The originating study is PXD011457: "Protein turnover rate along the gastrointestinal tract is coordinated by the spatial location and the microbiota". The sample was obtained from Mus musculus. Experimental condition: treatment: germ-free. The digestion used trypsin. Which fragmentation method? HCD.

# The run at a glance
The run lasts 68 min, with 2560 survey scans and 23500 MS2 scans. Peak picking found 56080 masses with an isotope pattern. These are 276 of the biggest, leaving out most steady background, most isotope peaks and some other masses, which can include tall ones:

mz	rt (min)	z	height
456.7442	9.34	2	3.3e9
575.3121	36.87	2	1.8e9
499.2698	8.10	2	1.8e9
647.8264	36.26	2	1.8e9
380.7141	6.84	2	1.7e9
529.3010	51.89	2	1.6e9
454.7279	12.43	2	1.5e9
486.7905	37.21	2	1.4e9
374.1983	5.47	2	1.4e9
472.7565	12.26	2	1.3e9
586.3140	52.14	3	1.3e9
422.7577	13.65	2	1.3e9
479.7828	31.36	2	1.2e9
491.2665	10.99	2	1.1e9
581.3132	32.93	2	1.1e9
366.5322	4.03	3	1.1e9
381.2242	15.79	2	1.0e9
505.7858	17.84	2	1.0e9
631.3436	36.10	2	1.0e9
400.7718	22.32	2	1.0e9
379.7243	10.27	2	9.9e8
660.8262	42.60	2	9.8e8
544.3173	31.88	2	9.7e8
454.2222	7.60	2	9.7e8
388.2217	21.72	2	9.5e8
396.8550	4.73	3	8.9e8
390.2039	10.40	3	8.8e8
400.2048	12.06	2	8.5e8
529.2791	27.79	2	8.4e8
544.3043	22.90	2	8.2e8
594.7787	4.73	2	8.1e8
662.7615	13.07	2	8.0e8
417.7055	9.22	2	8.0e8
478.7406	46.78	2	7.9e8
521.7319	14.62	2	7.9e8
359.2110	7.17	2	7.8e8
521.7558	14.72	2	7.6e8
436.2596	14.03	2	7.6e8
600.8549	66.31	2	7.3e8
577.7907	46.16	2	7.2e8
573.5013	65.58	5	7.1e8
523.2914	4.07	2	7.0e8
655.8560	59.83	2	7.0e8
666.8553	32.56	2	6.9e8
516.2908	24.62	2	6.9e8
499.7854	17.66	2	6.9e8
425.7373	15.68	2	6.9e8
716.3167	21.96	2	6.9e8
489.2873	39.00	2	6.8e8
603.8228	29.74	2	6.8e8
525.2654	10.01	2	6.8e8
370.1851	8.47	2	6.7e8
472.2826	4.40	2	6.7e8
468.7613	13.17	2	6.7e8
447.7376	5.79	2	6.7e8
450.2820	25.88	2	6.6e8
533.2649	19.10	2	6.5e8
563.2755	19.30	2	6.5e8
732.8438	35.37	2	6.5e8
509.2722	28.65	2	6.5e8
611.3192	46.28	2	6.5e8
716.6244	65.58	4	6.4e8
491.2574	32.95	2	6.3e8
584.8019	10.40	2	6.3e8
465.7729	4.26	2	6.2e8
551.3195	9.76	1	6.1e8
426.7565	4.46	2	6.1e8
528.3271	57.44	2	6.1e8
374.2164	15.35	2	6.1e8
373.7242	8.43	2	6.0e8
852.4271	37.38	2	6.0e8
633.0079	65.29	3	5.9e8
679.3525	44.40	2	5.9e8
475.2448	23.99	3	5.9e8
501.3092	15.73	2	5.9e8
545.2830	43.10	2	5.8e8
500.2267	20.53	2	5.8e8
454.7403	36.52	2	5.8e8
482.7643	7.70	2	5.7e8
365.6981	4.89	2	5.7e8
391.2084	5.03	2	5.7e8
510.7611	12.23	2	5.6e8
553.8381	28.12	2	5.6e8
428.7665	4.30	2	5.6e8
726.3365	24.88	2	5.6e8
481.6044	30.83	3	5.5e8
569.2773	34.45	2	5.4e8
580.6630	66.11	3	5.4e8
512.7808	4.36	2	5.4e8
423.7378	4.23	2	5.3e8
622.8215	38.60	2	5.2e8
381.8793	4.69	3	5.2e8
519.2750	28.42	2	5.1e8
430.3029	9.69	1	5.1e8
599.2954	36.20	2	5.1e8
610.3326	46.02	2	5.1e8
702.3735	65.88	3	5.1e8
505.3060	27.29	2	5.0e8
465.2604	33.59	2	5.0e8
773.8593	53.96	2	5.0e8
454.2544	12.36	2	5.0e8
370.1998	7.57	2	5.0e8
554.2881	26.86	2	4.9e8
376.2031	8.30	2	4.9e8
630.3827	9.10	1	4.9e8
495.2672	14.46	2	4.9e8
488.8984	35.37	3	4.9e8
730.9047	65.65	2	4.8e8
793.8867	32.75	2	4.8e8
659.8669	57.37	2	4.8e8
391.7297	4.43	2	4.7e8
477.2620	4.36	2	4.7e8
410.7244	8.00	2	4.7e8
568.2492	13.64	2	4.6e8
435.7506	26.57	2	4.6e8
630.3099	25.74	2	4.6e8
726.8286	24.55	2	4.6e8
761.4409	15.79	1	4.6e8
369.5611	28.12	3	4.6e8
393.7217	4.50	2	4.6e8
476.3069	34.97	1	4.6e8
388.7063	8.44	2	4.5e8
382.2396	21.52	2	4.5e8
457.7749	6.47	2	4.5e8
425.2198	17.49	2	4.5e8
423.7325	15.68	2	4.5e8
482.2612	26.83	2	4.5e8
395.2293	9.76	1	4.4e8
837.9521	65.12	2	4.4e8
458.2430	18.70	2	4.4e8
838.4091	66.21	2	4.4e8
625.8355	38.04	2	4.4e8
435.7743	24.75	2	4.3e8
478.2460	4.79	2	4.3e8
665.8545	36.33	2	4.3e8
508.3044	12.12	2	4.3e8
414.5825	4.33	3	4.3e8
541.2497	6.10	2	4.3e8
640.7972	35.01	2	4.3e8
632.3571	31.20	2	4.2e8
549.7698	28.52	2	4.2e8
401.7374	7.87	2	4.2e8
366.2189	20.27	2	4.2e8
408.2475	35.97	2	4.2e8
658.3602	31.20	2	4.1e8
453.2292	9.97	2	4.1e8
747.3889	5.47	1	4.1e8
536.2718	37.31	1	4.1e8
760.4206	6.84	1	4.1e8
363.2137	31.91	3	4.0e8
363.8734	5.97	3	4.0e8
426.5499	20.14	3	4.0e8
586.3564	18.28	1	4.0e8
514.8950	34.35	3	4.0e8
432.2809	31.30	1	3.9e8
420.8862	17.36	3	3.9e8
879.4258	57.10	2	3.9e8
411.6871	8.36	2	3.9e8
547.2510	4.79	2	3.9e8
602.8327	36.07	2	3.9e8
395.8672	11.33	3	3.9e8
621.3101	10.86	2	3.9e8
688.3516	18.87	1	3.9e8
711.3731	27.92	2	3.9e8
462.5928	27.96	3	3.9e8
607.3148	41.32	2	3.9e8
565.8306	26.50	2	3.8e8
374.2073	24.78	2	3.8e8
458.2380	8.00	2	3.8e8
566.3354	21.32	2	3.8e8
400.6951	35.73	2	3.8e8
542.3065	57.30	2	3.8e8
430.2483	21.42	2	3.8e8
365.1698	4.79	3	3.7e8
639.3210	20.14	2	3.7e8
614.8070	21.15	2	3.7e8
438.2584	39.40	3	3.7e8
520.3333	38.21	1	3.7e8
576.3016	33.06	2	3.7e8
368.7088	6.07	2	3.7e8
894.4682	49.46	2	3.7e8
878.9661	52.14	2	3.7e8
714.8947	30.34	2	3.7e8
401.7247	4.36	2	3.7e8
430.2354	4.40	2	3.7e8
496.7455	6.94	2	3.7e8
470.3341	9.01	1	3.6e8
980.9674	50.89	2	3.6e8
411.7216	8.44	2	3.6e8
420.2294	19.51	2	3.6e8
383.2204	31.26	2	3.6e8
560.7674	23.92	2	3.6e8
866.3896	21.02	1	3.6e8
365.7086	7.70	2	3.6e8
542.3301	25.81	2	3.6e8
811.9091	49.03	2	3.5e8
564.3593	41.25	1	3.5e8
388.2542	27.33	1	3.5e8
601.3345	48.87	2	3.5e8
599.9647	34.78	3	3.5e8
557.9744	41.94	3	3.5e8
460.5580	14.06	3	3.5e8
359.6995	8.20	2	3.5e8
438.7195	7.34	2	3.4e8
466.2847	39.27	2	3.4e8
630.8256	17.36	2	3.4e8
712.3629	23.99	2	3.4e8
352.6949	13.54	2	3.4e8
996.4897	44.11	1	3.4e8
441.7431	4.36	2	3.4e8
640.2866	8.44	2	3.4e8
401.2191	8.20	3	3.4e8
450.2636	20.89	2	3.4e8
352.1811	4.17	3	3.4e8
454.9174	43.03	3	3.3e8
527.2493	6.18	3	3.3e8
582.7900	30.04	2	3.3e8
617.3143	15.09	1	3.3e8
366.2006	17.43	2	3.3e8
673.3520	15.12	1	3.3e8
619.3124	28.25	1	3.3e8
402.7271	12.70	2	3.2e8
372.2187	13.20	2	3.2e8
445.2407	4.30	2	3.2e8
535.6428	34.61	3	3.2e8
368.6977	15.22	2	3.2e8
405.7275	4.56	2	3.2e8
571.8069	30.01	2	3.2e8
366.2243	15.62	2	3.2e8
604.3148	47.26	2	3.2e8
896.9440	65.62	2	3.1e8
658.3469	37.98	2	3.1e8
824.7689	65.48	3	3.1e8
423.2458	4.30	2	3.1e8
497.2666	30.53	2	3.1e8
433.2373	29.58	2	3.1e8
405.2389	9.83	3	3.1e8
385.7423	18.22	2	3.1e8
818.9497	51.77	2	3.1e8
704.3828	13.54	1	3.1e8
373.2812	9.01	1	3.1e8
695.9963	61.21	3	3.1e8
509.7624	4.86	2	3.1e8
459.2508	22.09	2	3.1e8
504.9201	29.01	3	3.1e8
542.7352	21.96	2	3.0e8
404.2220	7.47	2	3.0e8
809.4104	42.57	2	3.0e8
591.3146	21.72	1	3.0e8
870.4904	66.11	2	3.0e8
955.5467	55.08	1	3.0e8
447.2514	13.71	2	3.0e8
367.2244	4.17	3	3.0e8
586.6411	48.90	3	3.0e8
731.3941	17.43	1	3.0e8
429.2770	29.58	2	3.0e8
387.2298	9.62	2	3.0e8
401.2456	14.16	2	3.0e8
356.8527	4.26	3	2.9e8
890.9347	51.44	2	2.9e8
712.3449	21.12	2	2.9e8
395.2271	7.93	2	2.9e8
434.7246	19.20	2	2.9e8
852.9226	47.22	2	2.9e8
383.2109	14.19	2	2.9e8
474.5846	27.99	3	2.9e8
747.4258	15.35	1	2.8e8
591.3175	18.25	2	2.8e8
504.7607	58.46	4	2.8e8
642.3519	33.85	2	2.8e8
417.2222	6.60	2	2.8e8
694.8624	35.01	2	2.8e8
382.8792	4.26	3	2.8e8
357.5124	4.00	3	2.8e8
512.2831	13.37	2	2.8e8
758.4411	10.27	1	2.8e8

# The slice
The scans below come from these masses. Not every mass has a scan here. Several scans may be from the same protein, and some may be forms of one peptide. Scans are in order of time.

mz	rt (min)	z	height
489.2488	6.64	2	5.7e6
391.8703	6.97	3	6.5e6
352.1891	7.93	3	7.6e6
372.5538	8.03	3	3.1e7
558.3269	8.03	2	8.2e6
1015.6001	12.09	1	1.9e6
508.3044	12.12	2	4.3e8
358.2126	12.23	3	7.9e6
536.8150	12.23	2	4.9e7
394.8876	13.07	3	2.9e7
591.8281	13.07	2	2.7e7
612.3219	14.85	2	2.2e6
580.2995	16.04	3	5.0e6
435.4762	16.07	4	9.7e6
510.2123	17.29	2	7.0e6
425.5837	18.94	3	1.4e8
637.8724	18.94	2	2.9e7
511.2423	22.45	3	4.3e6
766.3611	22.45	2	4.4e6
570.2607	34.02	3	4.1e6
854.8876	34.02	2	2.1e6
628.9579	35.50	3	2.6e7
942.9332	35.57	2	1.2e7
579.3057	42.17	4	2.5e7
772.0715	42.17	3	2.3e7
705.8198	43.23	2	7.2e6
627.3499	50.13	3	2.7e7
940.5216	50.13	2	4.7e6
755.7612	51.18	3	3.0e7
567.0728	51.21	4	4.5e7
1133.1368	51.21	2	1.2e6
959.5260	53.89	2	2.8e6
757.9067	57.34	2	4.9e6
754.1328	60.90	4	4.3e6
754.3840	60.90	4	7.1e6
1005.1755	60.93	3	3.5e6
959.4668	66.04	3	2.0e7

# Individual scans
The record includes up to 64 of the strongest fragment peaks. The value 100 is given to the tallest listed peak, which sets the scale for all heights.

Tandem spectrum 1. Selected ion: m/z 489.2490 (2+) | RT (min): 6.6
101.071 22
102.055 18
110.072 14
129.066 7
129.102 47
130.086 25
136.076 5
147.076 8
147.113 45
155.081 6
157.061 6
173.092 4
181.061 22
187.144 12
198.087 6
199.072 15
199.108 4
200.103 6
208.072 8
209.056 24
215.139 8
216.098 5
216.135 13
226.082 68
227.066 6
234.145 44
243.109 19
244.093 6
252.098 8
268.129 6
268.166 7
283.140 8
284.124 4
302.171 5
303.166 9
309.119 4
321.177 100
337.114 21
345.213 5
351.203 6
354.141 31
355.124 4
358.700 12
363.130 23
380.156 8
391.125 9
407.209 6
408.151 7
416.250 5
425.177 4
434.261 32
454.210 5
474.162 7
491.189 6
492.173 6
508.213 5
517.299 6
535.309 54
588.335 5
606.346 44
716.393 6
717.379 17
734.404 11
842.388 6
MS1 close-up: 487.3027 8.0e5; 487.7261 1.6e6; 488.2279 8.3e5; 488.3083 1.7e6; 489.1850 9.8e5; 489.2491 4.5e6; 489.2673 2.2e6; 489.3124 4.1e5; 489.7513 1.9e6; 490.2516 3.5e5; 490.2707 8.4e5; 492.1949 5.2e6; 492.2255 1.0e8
Putative peptide: ENQATISSK, probability 99%
From: Albumin (Alb, P07724)
What each peak is: 321.177 y3, 226.082 b2-H2O, 535.309 y5, 129.102 y1-H2O, 147.113 y1, 606.346 y6, 234.145 y2, 434.261 y4, 354.141 b3-H2O, 130.086 y1-NH3, 101.071 immonium Q, 243.109 NQ internal, 102.055 a1, 717.379 y7-NH3, 216.135 y2-H2O, 358.700 y7-H2O^2, 187.144 TI-CO internal, 734.404 y7, 303.166 y3-H2O, 215.139 TI internal, 244.093 b2, 227.066 b2-NH3, 517.299 y5-H2O, 200.103 QA internal, 155.081 AT-H2O internal, 716.393 y7-H2O, 216.098 a2, 416.250 y4-H2O, 302.171 TIS internal, 588.335 y6-H2O, 355.124 b3-NH3, 425.177 b4-H2O, 173.092 AT internal

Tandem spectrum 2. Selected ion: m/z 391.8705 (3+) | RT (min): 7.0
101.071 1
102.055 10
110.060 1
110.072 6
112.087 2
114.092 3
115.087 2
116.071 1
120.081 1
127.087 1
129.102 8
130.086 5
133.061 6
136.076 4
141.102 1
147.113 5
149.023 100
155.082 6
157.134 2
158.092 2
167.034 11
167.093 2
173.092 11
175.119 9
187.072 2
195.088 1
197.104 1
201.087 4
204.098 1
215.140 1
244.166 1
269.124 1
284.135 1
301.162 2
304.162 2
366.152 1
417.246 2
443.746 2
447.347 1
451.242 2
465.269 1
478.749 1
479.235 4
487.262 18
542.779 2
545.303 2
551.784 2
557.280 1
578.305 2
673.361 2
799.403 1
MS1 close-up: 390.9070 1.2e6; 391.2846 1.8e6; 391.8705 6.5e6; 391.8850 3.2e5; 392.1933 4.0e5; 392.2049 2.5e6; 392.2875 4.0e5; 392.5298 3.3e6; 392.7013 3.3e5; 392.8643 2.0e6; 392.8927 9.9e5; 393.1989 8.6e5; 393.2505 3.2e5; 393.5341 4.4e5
Putative peptide: AESGRQQLER, probability 99%
From: Myosin-14 (Myh14, Q6URW6)
What each peak is: 487.262 y8^2, 173.092 a2, 102.055 immonium E, 175.119 y1, 201.087 b2, 551.784 y9^2, 304.162 y2, 112.087 immonium R-NH3, 673.361 y5, 158.092 y1-NH3, 542.779 y9-H2O^2, 443.746 y7^2, 417.246 y3, 545.303 y4, 301.162 SGR internal, 101.071 immonium Q, 478.749 y8-NH3^2

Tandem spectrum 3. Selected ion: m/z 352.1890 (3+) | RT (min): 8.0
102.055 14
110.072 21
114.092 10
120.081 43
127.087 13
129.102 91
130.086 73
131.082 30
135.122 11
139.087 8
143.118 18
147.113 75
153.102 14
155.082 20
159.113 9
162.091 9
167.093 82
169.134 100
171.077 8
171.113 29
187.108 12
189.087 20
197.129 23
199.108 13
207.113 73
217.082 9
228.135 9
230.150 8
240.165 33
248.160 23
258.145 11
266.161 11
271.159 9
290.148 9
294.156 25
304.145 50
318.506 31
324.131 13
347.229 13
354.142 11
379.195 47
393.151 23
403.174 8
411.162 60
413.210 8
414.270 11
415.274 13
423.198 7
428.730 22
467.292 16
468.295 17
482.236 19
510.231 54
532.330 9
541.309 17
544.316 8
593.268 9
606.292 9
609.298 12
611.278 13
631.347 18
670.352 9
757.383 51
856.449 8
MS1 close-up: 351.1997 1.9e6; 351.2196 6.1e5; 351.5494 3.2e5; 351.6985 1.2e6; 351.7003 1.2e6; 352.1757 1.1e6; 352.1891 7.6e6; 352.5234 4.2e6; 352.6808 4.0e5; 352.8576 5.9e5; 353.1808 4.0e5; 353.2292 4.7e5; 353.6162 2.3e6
Putative peptide: TPVSEH(+57.02)VTK, probability 75%
From: Albumin (Alb, P07724), if the peptide is right
What each peak is: 129.102 y1-H2O, 147.113 y1, 130.086 y1-NH3, 411.162 SEH(+57.02) internal, 510.231 VSEH(+57.02) internal, 757.383 y6, 379.195 y6^2, 318.506 y8^3, 171.113 a2, 393.151 SEH(+57.02)-H2O internal, 248.160 y2, 428.730 y7^2, 110.072 immonium H, 541.309 y4, 102.055 immonium E, 199.108 b2, 347.229 y3, 271.159 y4^2, 670.352 y5, 856.449 y7, 230.150 y2-H2O, 423.198 EH(+57.02)V internal

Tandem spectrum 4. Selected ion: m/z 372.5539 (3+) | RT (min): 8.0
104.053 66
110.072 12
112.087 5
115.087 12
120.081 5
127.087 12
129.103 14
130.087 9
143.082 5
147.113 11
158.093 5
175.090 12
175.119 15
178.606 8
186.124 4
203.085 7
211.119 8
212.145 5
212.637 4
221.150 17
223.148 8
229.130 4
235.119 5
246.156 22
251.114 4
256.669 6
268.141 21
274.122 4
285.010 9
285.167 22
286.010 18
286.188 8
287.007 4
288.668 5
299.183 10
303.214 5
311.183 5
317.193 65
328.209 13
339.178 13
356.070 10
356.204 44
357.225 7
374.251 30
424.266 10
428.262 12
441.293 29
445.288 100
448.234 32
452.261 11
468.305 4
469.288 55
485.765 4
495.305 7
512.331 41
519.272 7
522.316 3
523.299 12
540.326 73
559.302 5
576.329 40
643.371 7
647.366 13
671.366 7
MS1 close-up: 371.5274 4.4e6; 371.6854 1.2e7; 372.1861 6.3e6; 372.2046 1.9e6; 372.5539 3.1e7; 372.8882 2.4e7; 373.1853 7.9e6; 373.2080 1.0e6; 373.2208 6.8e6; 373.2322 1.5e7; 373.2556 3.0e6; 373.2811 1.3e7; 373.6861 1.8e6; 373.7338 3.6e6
Putative peptide: QRALAMAARK, probability 99%
From: Myosin-14 (Myh14, Q6URW6)
What each peak is: 445.288 y4, 540.326 b5, 104.053 immonium M, 469.288 b4, 356.204 b3, 512.331 a5, 576.329 y5, 374.251 y3, 441.293 a4, 285.167 b2, 268.141 b2-NH3, 129.103 y1-H2O, 339.178 b3-NH3, 647.366 y6, 328.209 a3, 428.262 y4-NH3, 523.299 b5-NH3, 175.090 AM-CO internal, 115.087 AA-CO internal, 147.113 y1, 452.261 b4-NH3, 299.183 AAR internal, 130.087 y1-NH3, 286.188 y2-NH3, 223.148 y4^2, 178.606 b3^2, 643.371 a6, 671.366 b6, 357.225 y3-NH3, 203.085 AM internal, 143.082 AA internal, 112.087 immonium R-NH3, 288.668 y5^2, 303.214 y2, 559.302 y5-NH3, 274.122 AMA internal, 522.316 b5-H2O

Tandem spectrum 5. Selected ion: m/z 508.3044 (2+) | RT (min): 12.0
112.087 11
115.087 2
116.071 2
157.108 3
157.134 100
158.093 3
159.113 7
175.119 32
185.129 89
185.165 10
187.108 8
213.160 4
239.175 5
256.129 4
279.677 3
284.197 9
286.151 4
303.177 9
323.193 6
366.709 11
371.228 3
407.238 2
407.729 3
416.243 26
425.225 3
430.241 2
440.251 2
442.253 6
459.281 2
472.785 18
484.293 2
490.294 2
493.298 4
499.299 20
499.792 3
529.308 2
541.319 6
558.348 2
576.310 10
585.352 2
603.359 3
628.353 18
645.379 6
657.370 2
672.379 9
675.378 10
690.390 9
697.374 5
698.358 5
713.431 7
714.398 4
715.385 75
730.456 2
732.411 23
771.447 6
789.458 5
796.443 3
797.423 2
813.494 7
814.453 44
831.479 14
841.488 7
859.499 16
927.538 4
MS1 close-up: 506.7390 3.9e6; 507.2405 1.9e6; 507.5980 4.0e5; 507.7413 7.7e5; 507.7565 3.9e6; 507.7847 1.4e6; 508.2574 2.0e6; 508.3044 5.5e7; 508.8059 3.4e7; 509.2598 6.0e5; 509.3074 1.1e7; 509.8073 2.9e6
Putative peptide: ALVSSVRQR, probability 99%
From: Albumin (Alb, P07724)
What each peak is: 157.134 a2, 185.129 b2, 715.385 y6-NH3, 814.453 y7-NH3, 175.119 y1, 416.243 y7^2, 732.411 y6, 499.299 p-H2O^2, 472.785 y8^2, 628.353 y5-NH3, 831.479 y7, 112.087 immonium R-NH3, 366.709 y6^2, 185.165 LV-CO internal, 303.177 y2, 284.197 b3, 187.108 VS internal, 713.431 b7, 841.488 b8, 159.113 VS-CO internal, 813.494 a8, 442.253 y3-NH3, 541.319 y4-NH3, 323.193 y5^2, 645.379 y5, 213.160 LV internal, 286.151 y2-NH3, 927.538 y8-NH3, 714.398 y6-H2O, 157.108 y1-H2O, 158.093 y1-NH3, 499.792 p-NH3^2, 279.677 y4^2, 371.228 b4, 407.729 y7-NH3^2, 407.238 y7-H2O^2, 459.281 y3, 558.348 y4, 430.241 SSVR internal, 440.251 b5-H2O

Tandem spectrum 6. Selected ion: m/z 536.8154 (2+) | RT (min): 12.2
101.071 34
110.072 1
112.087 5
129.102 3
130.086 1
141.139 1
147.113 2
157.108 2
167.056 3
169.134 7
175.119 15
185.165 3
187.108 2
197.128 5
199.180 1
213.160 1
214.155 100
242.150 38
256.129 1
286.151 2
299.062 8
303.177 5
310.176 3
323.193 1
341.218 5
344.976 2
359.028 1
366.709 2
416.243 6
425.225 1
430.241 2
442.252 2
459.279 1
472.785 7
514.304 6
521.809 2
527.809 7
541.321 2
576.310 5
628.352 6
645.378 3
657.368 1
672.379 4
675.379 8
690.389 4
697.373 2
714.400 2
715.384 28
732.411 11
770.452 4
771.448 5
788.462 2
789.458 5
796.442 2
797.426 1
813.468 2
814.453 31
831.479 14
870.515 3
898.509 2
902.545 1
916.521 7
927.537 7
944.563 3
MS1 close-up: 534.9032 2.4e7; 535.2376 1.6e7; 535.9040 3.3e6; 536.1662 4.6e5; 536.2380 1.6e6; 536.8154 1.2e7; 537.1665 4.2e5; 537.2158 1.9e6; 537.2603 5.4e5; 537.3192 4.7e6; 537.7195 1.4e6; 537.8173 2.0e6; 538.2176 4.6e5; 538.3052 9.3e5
Against scan 5, the neutral mass is about 57.02 Da heavier. Shared peaks include that scan's y3, y5, y5^2, y6, y6^2, y7, y7^2 and y8^2. Shifted by that mass: scan 5's b2 to 242.150, b3 to 341.218, b7 to 770.452, b8 to 898.509.
Putative peptide: (+57.02)-ALVSSVRQR, probability 85%
From: Albumin (Alb, P07724)
What each peak is: 214.155 a2, 242.150 b2, 101.071 a1, 814.453 y7-NH3, 715.384 y6-NH3, 175.119 y1, 831.479 y7, 732.411 y6, 527.809 p-H2O^2, 472.785 y8^2, 927.537 y8-NH3, 628.352 y5-NH3, 416.243 y7^2, 341.218 b3, 112.087 immonium R-NH3, 303.177 y2, 770.452 b7, 944.563 y8, 185.165 LV-CO internal, 870.515 a8, 645.378 y5, 898.509 b8, 366.709 y6^2, 813.468 y7-H2O, 286.151 y2-NH3, 541.321 y4-NH3, 157.108 y1-H2O, 714.400 y6-H2O, 442.252 y3-NH3, 430.241 SSVR internal, 187.108 VS internal, 459.279 y3, 323.193 y5^2, 213.160 LV internal

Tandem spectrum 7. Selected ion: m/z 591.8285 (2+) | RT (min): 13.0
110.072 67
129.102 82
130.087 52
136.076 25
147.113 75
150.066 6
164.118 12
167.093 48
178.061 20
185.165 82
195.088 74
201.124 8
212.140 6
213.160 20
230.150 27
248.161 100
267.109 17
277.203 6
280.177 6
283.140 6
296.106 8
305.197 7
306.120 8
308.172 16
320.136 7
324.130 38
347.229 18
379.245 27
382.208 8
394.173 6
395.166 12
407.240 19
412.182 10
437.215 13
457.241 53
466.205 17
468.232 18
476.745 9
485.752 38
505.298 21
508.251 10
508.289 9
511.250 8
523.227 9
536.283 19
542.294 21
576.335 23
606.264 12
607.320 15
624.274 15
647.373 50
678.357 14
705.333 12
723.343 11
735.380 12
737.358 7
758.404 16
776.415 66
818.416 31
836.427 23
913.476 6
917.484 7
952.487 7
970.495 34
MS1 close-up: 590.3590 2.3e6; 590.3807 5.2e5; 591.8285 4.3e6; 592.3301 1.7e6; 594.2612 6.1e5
Putative peptide: VLGHEAAGTVTK, probability 99%
From: Sorbitol dehydrogenase (Sord, Q64442)
What each peak is: 248.161 y2, 129.102 y1-H2O, 185.165 a2, 147.113 y1, 195.088 GH internal, 110.072 immonium H, 776.415 y8, 457.241 y9^2, 130.087 y1-NH3, 647.373 y7, 167.093 GH-CO internal, 485.752 y10^2, 324.130 GHE internal, 970.495 y10, 818.416 b9-H2O, 379.245 a4, 230.150 y2-H2O, 576.335 y6, 836.427 b9, 542.294 y11^2, 505.298 y5, 213.160 b2, 536.283 b5, 407.240 b4, 347.229 y3, 267.109 HE internal, 308.172 LGH internal, 758.404 y8-H2O, 607.320 b6, 678.357 b7, 437.215 LGHE internal, 395.166 GHEA internal, 735.380 b8, 508.289 a5, 476.745 y10-H2O^2, 201.124 TV internal, 306.120 GHE-H2O internal, 917.484 b10-H2O, 952.487 y10-H2O, 913.476 y9

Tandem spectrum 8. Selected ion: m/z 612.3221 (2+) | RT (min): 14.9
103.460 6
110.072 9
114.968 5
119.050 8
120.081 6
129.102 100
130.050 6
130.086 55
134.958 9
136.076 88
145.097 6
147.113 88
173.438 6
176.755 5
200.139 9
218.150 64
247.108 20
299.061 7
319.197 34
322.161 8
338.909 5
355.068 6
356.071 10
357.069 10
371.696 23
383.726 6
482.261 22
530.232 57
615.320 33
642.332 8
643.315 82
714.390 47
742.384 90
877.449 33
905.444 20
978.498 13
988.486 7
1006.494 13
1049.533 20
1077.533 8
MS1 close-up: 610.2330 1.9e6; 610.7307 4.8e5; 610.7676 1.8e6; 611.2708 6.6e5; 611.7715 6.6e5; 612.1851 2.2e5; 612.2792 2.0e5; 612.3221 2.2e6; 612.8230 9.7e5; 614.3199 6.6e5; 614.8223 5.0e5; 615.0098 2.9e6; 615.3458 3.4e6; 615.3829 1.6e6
Putative peptide: RDGSNIVYTAK, probability 99%
From: DnaJ homolog subfamily B member 4 (Dnajb4, Q9D832)
What each peak is: 129.102 y1-H2O, 742.384 b7, 136.076 immonium Y, 147.113 y1, 643.315 b6, 218.150 y2, 530.232 b5, 130.086 y1-NH3, 714.390 a7, 319.197 y3, 877.449 a8, 615.320 a6, 371.696 b7^2, 482.261 y4, 905.444 b8, 1049.533 y10-H2O, 1006.494 b9, 978.498 a9, 200.139 y2-H2O, 322.161 b6^2, 1077.533 b10, 988.486 b9-H2O

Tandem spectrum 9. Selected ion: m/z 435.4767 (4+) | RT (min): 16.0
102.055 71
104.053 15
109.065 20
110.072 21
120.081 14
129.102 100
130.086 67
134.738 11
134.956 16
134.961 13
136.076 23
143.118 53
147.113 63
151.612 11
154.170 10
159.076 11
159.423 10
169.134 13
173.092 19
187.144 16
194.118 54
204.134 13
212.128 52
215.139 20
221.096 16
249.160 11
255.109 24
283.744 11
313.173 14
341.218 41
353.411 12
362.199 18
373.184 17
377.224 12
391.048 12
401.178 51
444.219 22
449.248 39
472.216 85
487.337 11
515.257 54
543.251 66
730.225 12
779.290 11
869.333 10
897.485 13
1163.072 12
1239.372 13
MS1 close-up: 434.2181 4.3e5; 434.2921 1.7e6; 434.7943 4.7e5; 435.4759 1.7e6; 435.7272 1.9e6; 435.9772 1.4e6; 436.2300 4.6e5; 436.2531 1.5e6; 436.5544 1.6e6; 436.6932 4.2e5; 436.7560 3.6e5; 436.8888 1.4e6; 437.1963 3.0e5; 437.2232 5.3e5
Putative peptide: DREAAEGLGSHERAIK, probability 90%
From: Calpain-2 catalytic subunit (Capn2, O08529)
What each peak is: 129.102 y1-H2O, 472.216 b4, 102.055 immonium E, 130.086 y1-NH3, 543.251 b5, 147.113 y1, 515.257 a5, 401.178 b3, 449.248 y8^2, 255.109 b2-NH3, 444.219 a4, 110.072 immonium H, 373.184 a3, 897.485 y8, 377.224 y6^2, 487.337 y4

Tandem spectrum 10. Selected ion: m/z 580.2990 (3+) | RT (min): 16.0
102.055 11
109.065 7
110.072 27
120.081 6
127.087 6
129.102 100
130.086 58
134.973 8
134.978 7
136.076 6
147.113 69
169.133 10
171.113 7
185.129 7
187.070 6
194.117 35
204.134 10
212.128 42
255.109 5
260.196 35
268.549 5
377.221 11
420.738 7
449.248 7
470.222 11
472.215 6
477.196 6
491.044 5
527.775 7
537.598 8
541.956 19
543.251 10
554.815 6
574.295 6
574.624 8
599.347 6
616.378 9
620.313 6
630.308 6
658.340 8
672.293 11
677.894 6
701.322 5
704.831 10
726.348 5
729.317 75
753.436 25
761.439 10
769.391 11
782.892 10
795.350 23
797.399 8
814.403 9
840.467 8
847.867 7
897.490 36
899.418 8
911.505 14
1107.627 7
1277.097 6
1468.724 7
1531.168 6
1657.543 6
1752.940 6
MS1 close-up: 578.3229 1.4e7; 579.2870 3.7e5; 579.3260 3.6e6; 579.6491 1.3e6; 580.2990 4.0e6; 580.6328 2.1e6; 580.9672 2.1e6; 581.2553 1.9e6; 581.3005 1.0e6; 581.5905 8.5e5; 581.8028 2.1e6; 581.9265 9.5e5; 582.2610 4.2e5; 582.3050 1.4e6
Same neutral mass as scan 9, in a different charge state and at about the same time. Shared peaks include that scan's b4, b5, y1, y6^2, y8 and y8^2.
Putative peptide: DREAAEGLGSHERAIK, probability 99%
From: Calpain-2 catalytic subunit (Capn2, O08529)
What each peak is: 129.102 y1-H2O, 729.317 b7, 147.113 y1, 130.086 y1-NH3, 897.490 y8, 260.196 y2, 110.072 immonium H, 753.436 y6, 541.956 y15^3, 672.293 b6, 377.221 y6^2, 102.055 immonium E, 543.251 b5, 704.831 b13^2, 616.378 y5, 840.467 y7, 899.418 b9, 574.624 p-NH3^3, 420.738 y7^2, 449.248 y8^2, 185.129 AI internal, 171.113 GL internal, 599.347 y5-NH3, 472.215 b4, 574.295 p-H2O^3, 187.070 EG internal, 701.322 a7, 255.109 b2-NH3

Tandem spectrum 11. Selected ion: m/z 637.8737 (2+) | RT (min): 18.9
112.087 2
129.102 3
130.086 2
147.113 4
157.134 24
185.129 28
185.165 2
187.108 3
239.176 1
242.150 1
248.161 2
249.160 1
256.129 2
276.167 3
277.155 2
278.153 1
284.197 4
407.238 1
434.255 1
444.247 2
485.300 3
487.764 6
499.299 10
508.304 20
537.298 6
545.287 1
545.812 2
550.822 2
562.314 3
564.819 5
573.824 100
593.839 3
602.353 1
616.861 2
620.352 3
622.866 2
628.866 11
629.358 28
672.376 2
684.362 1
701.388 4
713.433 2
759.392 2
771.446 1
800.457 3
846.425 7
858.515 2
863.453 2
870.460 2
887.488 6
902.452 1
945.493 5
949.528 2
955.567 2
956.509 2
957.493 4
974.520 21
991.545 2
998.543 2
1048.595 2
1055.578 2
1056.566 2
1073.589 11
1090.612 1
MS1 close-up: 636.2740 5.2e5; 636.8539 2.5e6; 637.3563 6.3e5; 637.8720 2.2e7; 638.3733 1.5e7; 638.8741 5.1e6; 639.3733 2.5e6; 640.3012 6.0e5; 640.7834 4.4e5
Against scan 5, this peptide measures about 259.14 Da heavier. Recurring here: scan 5's b2, b3 and b7. Moved by the same mass, divided by the ion's charge: that scan's y1 to 434.255 (y3 here), y2 to 562.314 (y4 here), y6 to 991.545 (y8 here), y7 to 1090.612 (y9 here), y7^2 to 545.812 (y9^2 here).
Putative peptide: ALVSSVRQRMK, probability 99%
From: Albumin (Alb, P07724)
What each peak is: 629.358 p-NH3^2, 185.129 b2, 157.134 a2, 974.520 y8-NH3, 1073.589 y9-NH3, 628.866 p-H2O^2, 499.299 b9^2, 537.298 y9-NH3^2, 887.488 y7-NH3, 487.764 y8-NH3^2, 564.819 b10^2, 284.197 b3, 147.113 y1, 701.388 y5-NH3, 129.102 y1-H2O, 562.314 y4, 800.457 y6-NH3, 187.108 VS internal, 593.839 y10-NH3^2, 991.545 y8, 713.433 b7, 130.086 y1-NH3, 545.812 y9^2, 112.087 immonium R-NH3, 444.247 y7-NH3^2, 278.153 y2, 602.353 y10^2, 434.255 y3, 1090.612 y9, 545.287 y4-NH3

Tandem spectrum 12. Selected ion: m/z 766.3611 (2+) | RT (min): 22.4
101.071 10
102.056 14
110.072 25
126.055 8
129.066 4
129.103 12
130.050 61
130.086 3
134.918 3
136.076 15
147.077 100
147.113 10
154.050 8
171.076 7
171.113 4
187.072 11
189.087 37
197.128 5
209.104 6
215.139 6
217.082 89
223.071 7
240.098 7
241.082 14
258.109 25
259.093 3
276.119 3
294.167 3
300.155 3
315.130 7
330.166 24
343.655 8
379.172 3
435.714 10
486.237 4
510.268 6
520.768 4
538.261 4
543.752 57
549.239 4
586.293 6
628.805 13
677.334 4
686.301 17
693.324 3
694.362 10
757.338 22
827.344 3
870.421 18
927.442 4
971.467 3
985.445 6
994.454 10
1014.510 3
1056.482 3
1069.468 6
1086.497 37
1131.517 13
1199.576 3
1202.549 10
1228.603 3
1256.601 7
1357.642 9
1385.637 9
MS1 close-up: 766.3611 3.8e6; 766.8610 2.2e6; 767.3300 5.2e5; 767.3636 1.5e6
Putative peptide: SEIAHRYNDLGEQ, probability 99%
From: Albumin (Alb, P07724)
What each peak is: 147.077 y1, 217.082 b2, 130.050 y1-NH3, 543.752 b9^2, 189.087 a2, 1086.497 b9, 110.072 immonium H, 258.109 y2-H2O, 330.166 b3, 136.076 immonium Y, 102.056 immonium E, 628.805 b11^2, 1131.517 y9, 187.072 GE internal, 1202.549 y10, 694.362 b6, 994.454 y8, 101.071 immonium Q, 1357.642 a12, 1385.637 b12, 315.130 y3-H2O, 1256.601 b11, 209.104 AH internal, 510.268 a5, 1069.468 b9-NH3, 486.237 b8^2, 129.066 y1-H2O, 549.239 RYND internal, 171.113 LG internal, 538.261 b5, 677.334 b6-NH3, 276.119 y2, 259.093 y2-NH3, 693.324 b12^2, 294.167 HR internal, 1228.603 a11, 971.467 b8, 1199.576 b10, 300.155 LGE internal

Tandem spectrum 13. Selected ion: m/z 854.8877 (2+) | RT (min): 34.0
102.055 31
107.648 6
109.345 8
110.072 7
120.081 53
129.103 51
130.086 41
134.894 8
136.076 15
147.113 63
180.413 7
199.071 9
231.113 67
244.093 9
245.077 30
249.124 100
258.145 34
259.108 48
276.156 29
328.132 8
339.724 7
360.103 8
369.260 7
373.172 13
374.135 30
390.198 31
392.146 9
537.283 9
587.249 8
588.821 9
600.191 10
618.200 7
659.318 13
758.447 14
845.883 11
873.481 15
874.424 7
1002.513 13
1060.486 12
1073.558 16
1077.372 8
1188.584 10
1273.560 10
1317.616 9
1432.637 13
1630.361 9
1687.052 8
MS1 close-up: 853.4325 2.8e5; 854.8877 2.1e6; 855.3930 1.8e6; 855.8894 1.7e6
Putative peptide: EFDEDAEDRLVNEK, probability 99%
From: Septin-9 (Septin9, Q80UG5)
What each peak is: 249.124 a2, 147.113 y1, 120.081 immonium F, 129.103 y1-H2O, 259.108 b2-H2O, 130.086 y1-NH3, 258.145 y2-H2O, 102.055 a1, 390.198 y3, 374.135 b3-H2O, 245.077 DE internal, 276.156 y2, 1073.558 y9, 873.481 y7, 758.447 y6, 659.318 y11^2, 1002.513 y8, 373.172 y3-NH3, 845.883 p-H2O^2, 1188.584 y10, 392.146 b3, 537.283 y9^2, 244.093 NE internal, 360.103 DED internal, 618.200 b5-H2O, 369.260 RLV internal

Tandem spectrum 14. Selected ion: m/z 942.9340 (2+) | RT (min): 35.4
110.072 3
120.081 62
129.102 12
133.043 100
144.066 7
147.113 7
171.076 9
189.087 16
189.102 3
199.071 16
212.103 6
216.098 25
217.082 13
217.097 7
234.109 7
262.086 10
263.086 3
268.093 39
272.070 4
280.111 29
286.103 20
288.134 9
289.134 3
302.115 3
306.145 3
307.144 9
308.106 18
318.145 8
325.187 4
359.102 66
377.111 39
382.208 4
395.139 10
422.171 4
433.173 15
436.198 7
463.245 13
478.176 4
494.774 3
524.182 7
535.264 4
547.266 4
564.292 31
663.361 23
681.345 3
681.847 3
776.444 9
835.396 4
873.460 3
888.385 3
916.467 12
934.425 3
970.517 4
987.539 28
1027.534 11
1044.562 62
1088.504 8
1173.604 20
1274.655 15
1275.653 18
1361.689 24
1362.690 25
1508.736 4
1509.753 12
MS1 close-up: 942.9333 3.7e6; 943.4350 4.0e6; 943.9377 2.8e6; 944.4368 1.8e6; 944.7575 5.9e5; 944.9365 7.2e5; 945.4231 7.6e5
Putative peptide: DTC(+57.02)FSTEGPNLVTRC(+57.02)K, probability 99%
From: Albumin (Alb, P07724)
What each peak is: 133.043 immonium C(cam), 359.102 b3-H2O, 120.081 immonium F, 1044.562 y9, 377.111 b3, 564.292 y4, 280.111 C(+57.02)F-CO internal, 987.539 y8, 1362.690 y12 isotope, 1361.689 y12, 663.361 y5, 1173.604 y10, 308.106 C(+57.02)F internal, 1275.653 y11 isotope, 199.071 b2-H2O, 189.087 a2, 1274.655 y11, 463.245 y3, 217.082 b2, 129.102 y1-H2O, 1027.534 y9-NH3, 262.086 TC(+57.02) internal, 395.139 C(+57.02)FS internal, 776.444 y6, 307.144 y2, 147.113 y1, 524.182 b4, 212.103 PN internal, 325.187 PNL internal, 970.517 y8-NH3, 382.208 GPNL internal, 547.266 y4-NH3, 873.460 y7-NH3, 289.134 y2-H2O, 681.847 y12^2 isotope, 934.425 p-NH3^2, 681.345 y12^2

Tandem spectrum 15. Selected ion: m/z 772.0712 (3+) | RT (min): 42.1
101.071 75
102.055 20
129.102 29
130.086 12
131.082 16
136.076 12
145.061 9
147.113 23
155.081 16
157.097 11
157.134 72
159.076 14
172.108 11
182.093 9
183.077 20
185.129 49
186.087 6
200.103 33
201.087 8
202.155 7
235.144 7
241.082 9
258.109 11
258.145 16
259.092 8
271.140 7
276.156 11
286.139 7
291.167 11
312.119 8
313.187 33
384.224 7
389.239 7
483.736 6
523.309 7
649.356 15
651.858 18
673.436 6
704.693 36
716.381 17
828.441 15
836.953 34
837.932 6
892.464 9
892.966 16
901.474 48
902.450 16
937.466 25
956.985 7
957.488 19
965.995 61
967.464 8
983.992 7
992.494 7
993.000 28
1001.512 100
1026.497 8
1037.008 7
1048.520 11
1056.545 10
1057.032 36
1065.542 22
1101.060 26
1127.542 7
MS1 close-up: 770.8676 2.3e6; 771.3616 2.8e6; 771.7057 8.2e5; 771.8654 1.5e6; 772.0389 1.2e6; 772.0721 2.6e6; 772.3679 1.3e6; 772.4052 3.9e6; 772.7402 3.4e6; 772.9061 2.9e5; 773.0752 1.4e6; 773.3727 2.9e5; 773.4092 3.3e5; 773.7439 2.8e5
Putative peptide: LAQAEEQLEQESRERILSGK, probability 99%
From: Myosin-14 (Myh14, Q6URW6)
What each peak is: 1001.512 y17^2, 101.071 immonium Q, 157.134 a2, 965.995 y16^2, 185.129 b2, 901.474 y15^2, 1057.032 y18-NH3^2, 836.953 y14^2, 313.187 b3, 200.103 AQ internal, 129.102 y1-H2O, 993.000 y17-NH3^2, 1101.060 y19^2, 147.113 y1, 1065.542 y18^2, 102.055 immonium E, 183.077 AE-H2O internal, 957.488 y16-NH3^2, 651.858 y11^2, 716.381 y12^2, 258.145 LSG internal, 892.966 y15-NH3^2, 828.441 y14-NH3^2, 130.086 y1-NH3, 291.167 y3, 172.108 AQ-CO internal, 258.109 EQ internal, 1056.545 y18-H2O^2, 241.082 EE-H2O internal, 145.061 SG internal, 892.464 y15-H2O^2, 259.092 EE internal, 201.087 AE internal, 523.309 y9^2, 271.140 AQA internal, 384.224 b4, 956.985 y16-H2O^2, 673.436 y6

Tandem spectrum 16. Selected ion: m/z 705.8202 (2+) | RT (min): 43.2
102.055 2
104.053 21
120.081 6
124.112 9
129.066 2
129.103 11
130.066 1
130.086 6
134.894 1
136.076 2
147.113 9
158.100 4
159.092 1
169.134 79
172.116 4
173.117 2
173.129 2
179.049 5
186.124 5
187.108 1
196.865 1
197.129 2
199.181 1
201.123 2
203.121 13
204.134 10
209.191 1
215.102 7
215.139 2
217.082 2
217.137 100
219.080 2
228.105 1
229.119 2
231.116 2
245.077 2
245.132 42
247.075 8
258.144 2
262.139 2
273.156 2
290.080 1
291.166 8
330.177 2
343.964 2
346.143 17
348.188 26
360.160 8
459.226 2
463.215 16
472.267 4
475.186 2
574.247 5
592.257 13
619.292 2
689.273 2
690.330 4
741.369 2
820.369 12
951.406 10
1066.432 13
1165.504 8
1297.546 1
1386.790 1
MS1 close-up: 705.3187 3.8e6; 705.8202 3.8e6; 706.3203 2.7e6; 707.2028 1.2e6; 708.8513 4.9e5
Putative peptide: no peptide assigned

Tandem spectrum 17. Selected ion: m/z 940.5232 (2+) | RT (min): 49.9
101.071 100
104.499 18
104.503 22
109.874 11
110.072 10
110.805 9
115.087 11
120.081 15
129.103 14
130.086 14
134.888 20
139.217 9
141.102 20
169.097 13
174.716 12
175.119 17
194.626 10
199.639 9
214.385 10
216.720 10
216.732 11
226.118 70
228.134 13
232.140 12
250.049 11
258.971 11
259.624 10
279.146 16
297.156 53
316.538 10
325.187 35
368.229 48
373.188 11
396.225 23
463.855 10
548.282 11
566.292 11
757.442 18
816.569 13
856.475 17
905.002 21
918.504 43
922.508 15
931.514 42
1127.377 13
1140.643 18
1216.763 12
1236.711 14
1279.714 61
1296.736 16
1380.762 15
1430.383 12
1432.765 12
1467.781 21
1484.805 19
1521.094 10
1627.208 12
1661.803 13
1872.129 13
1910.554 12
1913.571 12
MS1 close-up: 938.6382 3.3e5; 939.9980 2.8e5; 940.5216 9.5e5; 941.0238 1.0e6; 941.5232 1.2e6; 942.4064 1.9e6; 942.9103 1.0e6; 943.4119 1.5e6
Putative peptide: APQVSTPTLVEAARNLGR, probability 90%
From: Albumin (Alb, P07724)
What each peak is: 101.071 immonium Q, 1279.714 y12-NH3, 297.156 b3, 368.229 a4, 931.514 p-H2O^2, 325.187 PQV internal, 396.225 b4, 905.002 y17^2, 1467.781 y14-NH3, 141.102 a2, 1484.805 y14, 757.442 y7, 175.119 y1, 856.475 y16^2, 279.146 b3-H2O, 1296.736 y12, 1380.762 y13-NH3, 169.097 b2, 232.140 y2, 566.292 b6-H2O

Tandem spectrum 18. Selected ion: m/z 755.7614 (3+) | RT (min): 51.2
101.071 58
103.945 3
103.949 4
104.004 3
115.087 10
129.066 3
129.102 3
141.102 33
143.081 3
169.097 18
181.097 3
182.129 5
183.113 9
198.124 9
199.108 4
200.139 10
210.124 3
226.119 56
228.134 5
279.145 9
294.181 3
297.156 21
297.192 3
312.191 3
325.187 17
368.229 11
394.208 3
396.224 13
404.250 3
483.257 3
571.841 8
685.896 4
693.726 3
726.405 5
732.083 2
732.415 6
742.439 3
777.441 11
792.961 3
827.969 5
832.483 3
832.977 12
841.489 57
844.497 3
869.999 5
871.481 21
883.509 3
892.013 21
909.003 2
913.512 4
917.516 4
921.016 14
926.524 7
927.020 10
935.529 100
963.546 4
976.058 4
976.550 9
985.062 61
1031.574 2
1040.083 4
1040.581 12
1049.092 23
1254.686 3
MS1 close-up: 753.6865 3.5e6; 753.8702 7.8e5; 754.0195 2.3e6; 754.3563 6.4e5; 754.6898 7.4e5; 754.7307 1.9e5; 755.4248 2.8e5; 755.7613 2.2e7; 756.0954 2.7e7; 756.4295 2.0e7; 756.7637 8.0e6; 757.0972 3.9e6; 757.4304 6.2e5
Relative to scan 17, this peptide measures about 385.23 Da heavier. The peaks in common include that scan's b2, b3 and b4. Moved by the same mass, divided by the ion's charge: scan 17's y16^2 to 1049.092 (y20^2 here).
Putative peptide: APQVSTPTLVEAARNLGRVGTK, probability 99%
From: Albumin (Alb, P07724)
What each peak is: 935.529 y18^2, 985.062 y19^2, 101.071 immonium Q, 841.489 y16^2, 226.119 PQ internal, 141.102 a2, 1049.092 y20^2, 892.013 y17^2, 297.156 b3, 169.097 b2, 325.187 PQV internal, 396.224 b4, 832.977 y16-NH3^2, 1040.581 y20-NH3^2, 368.229 a4, 115.087 AA-CO internal, 927.020 y18-NH3^2, 200.139 QV-CO internal, 279.145 b3-H2O, 198.124 PQ-CO internal, 976.550 b10-H2O, 571.841 y11^2, 926.524 y18-H2O^2, 228.134 QV internal, 976.058 y19-H2O^2, 1040.083 y20-H2O^2, 685.896 y13^2, 199.108 TP internal, 1254.686 y12-NH3, 792.961 y15^2, 832.483 y16-H2O^2, 181.097 TP-H2O internal, 742.439 y14^2, 129.102 y1-H2O, 312.191 PTL internal, 404.250 y4, 143.081 AA internal, 294.181 PTL-H2O internal, 483.257 b5, 844.497 y8, 732.083 y21^3

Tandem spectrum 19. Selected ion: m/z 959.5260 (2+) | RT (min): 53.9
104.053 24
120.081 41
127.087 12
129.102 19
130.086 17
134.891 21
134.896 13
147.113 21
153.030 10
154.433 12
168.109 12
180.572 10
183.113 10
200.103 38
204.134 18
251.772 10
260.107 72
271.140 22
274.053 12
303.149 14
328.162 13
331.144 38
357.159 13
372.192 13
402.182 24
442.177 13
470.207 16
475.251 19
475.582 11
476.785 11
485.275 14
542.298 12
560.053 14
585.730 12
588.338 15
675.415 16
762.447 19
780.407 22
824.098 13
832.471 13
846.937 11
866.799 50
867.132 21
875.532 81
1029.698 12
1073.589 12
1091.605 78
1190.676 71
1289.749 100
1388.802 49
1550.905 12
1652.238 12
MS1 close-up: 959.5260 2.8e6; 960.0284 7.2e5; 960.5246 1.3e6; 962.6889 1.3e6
Putative peptide: AMGAAQVVVTDLSASRLTK, probability 99%
From: Sorbitol dehydrogenase (Sord, Q64442)
What each peak is: 1289.749 y12, 875.532 y8, 1091.605 y10, 260.107 b3, 1190.676 y11, 1388.802 y13, 200.103 AQ internal, 331.144 b4, 104.053 immonium M, 402.182 b5, 271.140 AAQ internal, 147.113 y1, 762.447 y7, 129.102 y1-H2O, 130.086 y1-NH3, 675.415 y6, 303.149 a4, 328.162 GAAQ internal, 1073.589 y10-H2O

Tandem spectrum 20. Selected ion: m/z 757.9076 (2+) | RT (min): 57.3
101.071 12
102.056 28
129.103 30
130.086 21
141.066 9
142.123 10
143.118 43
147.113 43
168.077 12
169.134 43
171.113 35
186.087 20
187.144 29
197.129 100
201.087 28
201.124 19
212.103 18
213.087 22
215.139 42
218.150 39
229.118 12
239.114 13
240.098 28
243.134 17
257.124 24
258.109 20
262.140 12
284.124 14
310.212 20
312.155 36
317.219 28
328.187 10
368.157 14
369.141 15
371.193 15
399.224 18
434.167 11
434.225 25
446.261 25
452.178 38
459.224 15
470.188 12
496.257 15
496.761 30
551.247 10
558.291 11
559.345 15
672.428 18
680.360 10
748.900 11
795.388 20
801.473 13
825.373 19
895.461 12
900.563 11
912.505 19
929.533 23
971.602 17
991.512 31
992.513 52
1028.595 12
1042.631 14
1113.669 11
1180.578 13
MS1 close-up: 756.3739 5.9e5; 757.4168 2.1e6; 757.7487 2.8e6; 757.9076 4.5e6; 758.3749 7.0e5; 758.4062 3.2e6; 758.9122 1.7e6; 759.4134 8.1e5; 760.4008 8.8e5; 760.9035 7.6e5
Putative peptide: QGAETVQELLEVAK, probability 99%
From: Ectonucleoside triphosphate diphosphohydrolase 5 (Entpd5, Q9WUZ9)
What each peak is: 147.113 y1, 218.150 y2, 129.103 y1-H2O, 240.098 b3-NH3, 102.056 immonium E, 317.219 y3, 446.261 y4, 257.124 b3, 929.533 y8, 130.086 y1-NH3, 186.087 b2, 258.109 GAE internal, 825.373 b8-H2O, 201.124 y2-NH3, 912.505 y8-NH3, 672.428 y6, 559.345 y5, 371.193 QEL internal, 369.141 b4-NH3, 368.157 b4-H2O, 801.473 y7, 239.114 b3-H2O, 1180.578 b11-H2O, 470.188 b5-NH3, 168.077 b2-H2O, 1028.595 y9, 101.071 a1, 748.900 p-H2O^2
Likely also present: AVLDVAETGTEAAAATGVIGGIRK [z=3] - 171.113 b2, 399.224 b4, 900.563 y9, 971.602 y10, 1042.631 y11, 1113.669 y12

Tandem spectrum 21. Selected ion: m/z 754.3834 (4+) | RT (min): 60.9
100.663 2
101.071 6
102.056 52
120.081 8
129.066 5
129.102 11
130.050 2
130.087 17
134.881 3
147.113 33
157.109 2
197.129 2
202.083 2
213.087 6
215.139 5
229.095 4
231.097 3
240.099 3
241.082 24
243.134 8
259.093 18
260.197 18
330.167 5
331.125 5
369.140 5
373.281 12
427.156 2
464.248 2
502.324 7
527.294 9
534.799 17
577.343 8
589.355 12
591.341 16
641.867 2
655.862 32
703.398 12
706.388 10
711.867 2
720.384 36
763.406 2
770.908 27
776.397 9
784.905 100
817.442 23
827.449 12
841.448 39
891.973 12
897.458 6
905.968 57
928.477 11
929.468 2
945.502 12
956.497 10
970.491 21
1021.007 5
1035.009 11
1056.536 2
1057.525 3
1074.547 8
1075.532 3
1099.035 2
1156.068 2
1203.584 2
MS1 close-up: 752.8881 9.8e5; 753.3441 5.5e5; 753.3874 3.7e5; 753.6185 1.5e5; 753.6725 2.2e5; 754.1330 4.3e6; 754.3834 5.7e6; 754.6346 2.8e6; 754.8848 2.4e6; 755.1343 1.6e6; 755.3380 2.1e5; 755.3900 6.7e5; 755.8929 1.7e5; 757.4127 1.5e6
Putative peptide: RQLEGRLSQLEEELEEEQNNSELLK picked at isotope +1, probability 99%
From: Myosin-14 (Myh14, Q6URW6)
What each peak is: 784.905 b13^2, 905.968 b15^2, 102.056 immonium E, 841.448 b14^2, 720.384 b12^2, 147.113 y1, 655.862 b11^2, 241.082 EE-H2O internal, 817.442 y7, 970.491 b16^2, 260.197 y2, 259.093 EE internal, 534.799 b9^2, 130.087 y1-NH3, 591.341 b10^2, 589.355 y5, 945.502 y8, 703.398 y6, 373.281 y3, 129.102 y1-H2O, 928.477 y8-NH3, 1035.009 b17^2, 527.294 b4, 776.397 b13-NH3^2, 1074.547 y9, 243.134 LE internal, 502.324 y4, 101.071 immonium Q, 897.458 b15-NH3^2, 215.139 LE-CO internal, 331.125 NSE internal, 330.167 SEL internal, 229.095 NN internal, 1057.525 y9-NH3, 231.097 EE-CO internal, 1099.035 b18^2, 1203.584 y10, 1056.536 y9-H2O, 1156.068 b19^2, 202.083 NS internal, 711.867 b12-NH3^2, 464.248 y8-H2O^2

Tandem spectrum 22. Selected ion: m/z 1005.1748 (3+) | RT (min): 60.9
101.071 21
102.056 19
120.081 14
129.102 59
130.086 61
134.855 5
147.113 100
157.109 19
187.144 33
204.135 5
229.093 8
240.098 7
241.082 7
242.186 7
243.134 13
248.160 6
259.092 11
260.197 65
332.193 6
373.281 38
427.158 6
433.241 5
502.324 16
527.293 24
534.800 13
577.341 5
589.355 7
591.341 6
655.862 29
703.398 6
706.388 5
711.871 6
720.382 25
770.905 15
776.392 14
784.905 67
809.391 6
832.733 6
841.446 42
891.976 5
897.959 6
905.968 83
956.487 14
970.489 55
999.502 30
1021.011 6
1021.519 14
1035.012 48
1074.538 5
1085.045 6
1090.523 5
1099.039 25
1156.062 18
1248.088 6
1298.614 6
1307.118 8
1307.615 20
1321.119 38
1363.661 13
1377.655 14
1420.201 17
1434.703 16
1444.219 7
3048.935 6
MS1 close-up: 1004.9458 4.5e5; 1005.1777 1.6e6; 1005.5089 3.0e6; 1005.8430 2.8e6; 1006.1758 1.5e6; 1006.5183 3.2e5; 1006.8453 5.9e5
Putative peptide: RQLEGRLSQLEEELEEEQNNSELLK, probability 99%
From: Myosin-14 (Myh14, Q6URW6)
What each peak is: 147.113 y1, 905.968 b15^2, 784.905 b13^2, 260.197 y2, 130.086 y1-NH3, 129.102 y1-H2O, 970.489 b16^2, 1035.012 b17^2, 841.446 b14^2, 373.281 y3, 1321.119 b22^2, 187.144 y3^2, 999.502 p-NH3^3, 655.862 b11^2, 1099.039 b18^2, 720.382 b12^2, 527.293 b4, 101.071 immonium Q, 102.056 immonium E, 1156.062 b19^2, 1420.201 y24-H2O^2, 502.324 y4, 776.392 b13-NH3^2, 1377.655 b23^2, 534.800 b9^2, 243.134 LE internal, 259.092 EE internal, 229.093 NN internal, 241.082 EE-H2O internal, 242.186 y2-H2O, 589.355 y5, 703.398 y6, 1248.088 b21-NH3^2, 591.341 b10^2, 711.871 b12-NH3^2, 1074.538 y9, 1090.523 b18-NH3^2

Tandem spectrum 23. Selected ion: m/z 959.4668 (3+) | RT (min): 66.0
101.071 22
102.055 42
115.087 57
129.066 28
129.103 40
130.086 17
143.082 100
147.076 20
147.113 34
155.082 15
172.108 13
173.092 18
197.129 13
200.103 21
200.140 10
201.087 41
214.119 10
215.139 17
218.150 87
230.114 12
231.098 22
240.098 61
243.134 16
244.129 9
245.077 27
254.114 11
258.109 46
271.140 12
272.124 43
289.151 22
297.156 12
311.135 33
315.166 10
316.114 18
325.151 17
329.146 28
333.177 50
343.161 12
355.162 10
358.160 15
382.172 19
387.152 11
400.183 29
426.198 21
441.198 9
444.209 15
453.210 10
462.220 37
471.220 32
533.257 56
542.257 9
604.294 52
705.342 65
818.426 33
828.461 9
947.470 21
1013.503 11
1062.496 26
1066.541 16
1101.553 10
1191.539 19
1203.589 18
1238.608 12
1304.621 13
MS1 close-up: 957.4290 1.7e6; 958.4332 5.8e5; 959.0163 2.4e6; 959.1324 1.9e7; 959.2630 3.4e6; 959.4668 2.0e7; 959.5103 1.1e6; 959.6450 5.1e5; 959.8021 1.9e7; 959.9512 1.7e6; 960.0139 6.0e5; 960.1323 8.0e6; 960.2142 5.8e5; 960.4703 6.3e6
Putative peptide: AAEQAASDLRTQVTELEDELTAAEDAK picked at isotope +1, probability 99%
From: Myosin-14 (Myh14, Q6URW6)
What each peak is: 143.082 b2, 218.150 y2, 705.342 y7, 240.098 EQ-H2O internal, 115.087 a2, 533.257 y5, 604.294 y6, 333.177 y3, 258.109 EQ internal, 272.124 b3, 102.055 immonium E, 201.087 AE internal, 129.103 y1-H2O, 462.220 y4, 147.113 y1, 818.426 y8, 311.135 AEQ-H2O internal, 471.220 b5, 400.183 b4, 329.146 AEQ internal, 245.077 ED internal, 1062.496 y10, 231.098 TE internal, 101.071 immonium Q, 200.103 QA internal, 947.470 y9, 382.172 b4-H2O, 1191.539 y11, 173.092 TA internal, 316.114 AED internal, 215.139 LT internal, 130.086 y1-NH3, 243.134 EL internal, 1066.541 y19^2, 444.209 y4-H2O, 358.160 LED internal, 155.082 TA-H2O internal, 1304.621 y12, 197.129 LT-H2O internal, 172.108 QA-CO internal, 271.140 QAA internal, 230.114 TQ internal, 1238.608 y23^2, 254.114 b3-H2O, 387.152 AAED internal, 1013.503 b10, 315.166 y3-H2O, 453.210 b5-H2O, 200.140 y2-H2O, 244.129 a3, 542.257 b6

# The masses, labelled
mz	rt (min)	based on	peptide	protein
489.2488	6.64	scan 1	ENQATISSK	Alb
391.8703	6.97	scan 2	AESGRQQLER	Myh14
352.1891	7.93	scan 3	TPVSEH(+57.02)VTK (uncertain)	Alb, if the peptide is right
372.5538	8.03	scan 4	QRALAMAARK	Myh14
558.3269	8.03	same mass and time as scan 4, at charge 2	QRALAMAARK	Myh14
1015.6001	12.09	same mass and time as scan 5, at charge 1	ALVSSVRQR	Alb
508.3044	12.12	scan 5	ALVSSVRQR	Alb
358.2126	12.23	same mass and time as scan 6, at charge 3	(+57.02)-ALVSSVRQR	Alb
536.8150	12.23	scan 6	(+57.02)-ALVSSVRQR	Alb
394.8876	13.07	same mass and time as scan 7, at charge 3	VLGHEAAGTVTK	Sord
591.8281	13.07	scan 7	VLGHEAAGTVTK	Sord
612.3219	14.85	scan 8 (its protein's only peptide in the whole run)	RDGSNIVYTAK	Dnajb4 (rests on one peptide)
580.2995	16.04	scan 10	DREAAEGLGSHERAIK	Capn2
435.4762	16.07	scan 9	DREAAEGLGSHERAIK	Capn2
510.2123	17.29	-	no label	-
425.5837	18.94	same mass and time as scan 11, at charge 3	ALVSSVRQRMK	Alb
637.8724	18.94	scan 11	ALVSSVRQRMK	Alb
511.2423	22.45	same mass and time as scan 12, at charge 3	SEIAHRYNDLGEQ	Alb
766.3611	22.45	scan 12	SEIAHRYNDLGEQ	Alb
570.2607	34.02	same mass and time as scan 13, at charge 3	EFDEDAEDRLVNEK	Septin9
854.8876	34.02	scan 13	EFDEDAEDRLVNEK	Septin9
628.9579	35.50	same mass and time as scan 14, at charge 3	DTC(+57.02)FSTEGPNLVTRC(+57.02)K	Alb
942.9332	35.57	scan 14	DTC(+57.02)FSTEGPNLVTRC(+57.02)K	Alb
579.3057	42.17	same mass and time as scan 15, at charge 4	LAQAEEQLEQESRERILSGK	Myh14
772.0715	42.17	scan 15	LAQAEEQLEQESRERILSGK	Myh14
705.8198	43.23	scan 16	no label	-
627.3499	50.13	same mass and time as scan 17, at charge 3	APQVSTPTLVEAARNLGR	Alb
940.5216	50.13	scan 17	APQVSTPTLVEAARNLGR	Alb
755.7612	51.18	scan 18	APQVSTPTLVEAARNLGRVGTK	Alb
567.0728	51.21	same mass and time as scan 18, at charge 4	APQVSTPTLVEAARNLGRVGTK	Alb
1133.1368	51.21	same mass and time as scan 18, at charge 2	APQVSTPTLVEAARNLGRVGTK	Alb
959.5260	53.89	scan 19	AMGAAQVVVTDLSASRLTK	Sord
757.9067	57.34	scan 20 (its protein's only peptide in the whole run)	QGAETVQELLEVAK	Entpd5 (rests on one peptide)
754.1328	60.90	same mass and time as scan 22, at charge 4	RQLEGRLSQLEEELEEEQNNSELLK	Myh14
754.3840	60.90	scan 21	RQLEGRLSQLEEELEEEQNNSELLK picked at isotope +1	Myh14
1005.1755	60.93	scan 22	RQLEGRLSQLEEELEEEQNNSELLK	Myh14
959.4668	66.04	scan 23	AAEQAASDLRTQVTELEDELTAAEDAK picked at isotope +1	Myh14

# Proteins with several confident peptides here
- Scans 1, 5, 6, 11, 12, 14, 17 and 18: 7 peptides of Albumin (Alb, P07724). These scans cover residues 29-41, 213-223, 290-298, 439-460 and 589-604 of its 608 residues. Scan 3 may belong here too.
- Scans 2, 4, 15, 21, 22 and 23: 5 peptides of Myosin-14 (Myh14, Q6URW6). These scans cover residues 1557-1583, 1632-1641, 1753-1777, 1804-1813 and 1844-1863 of its 2000 residues.
- Scans 7 and 19: 2 peptides of Sorbitol dehydrogenase (Sord, Q64442). These scans cover residues 67-78 and 194-212 of its 357 residues.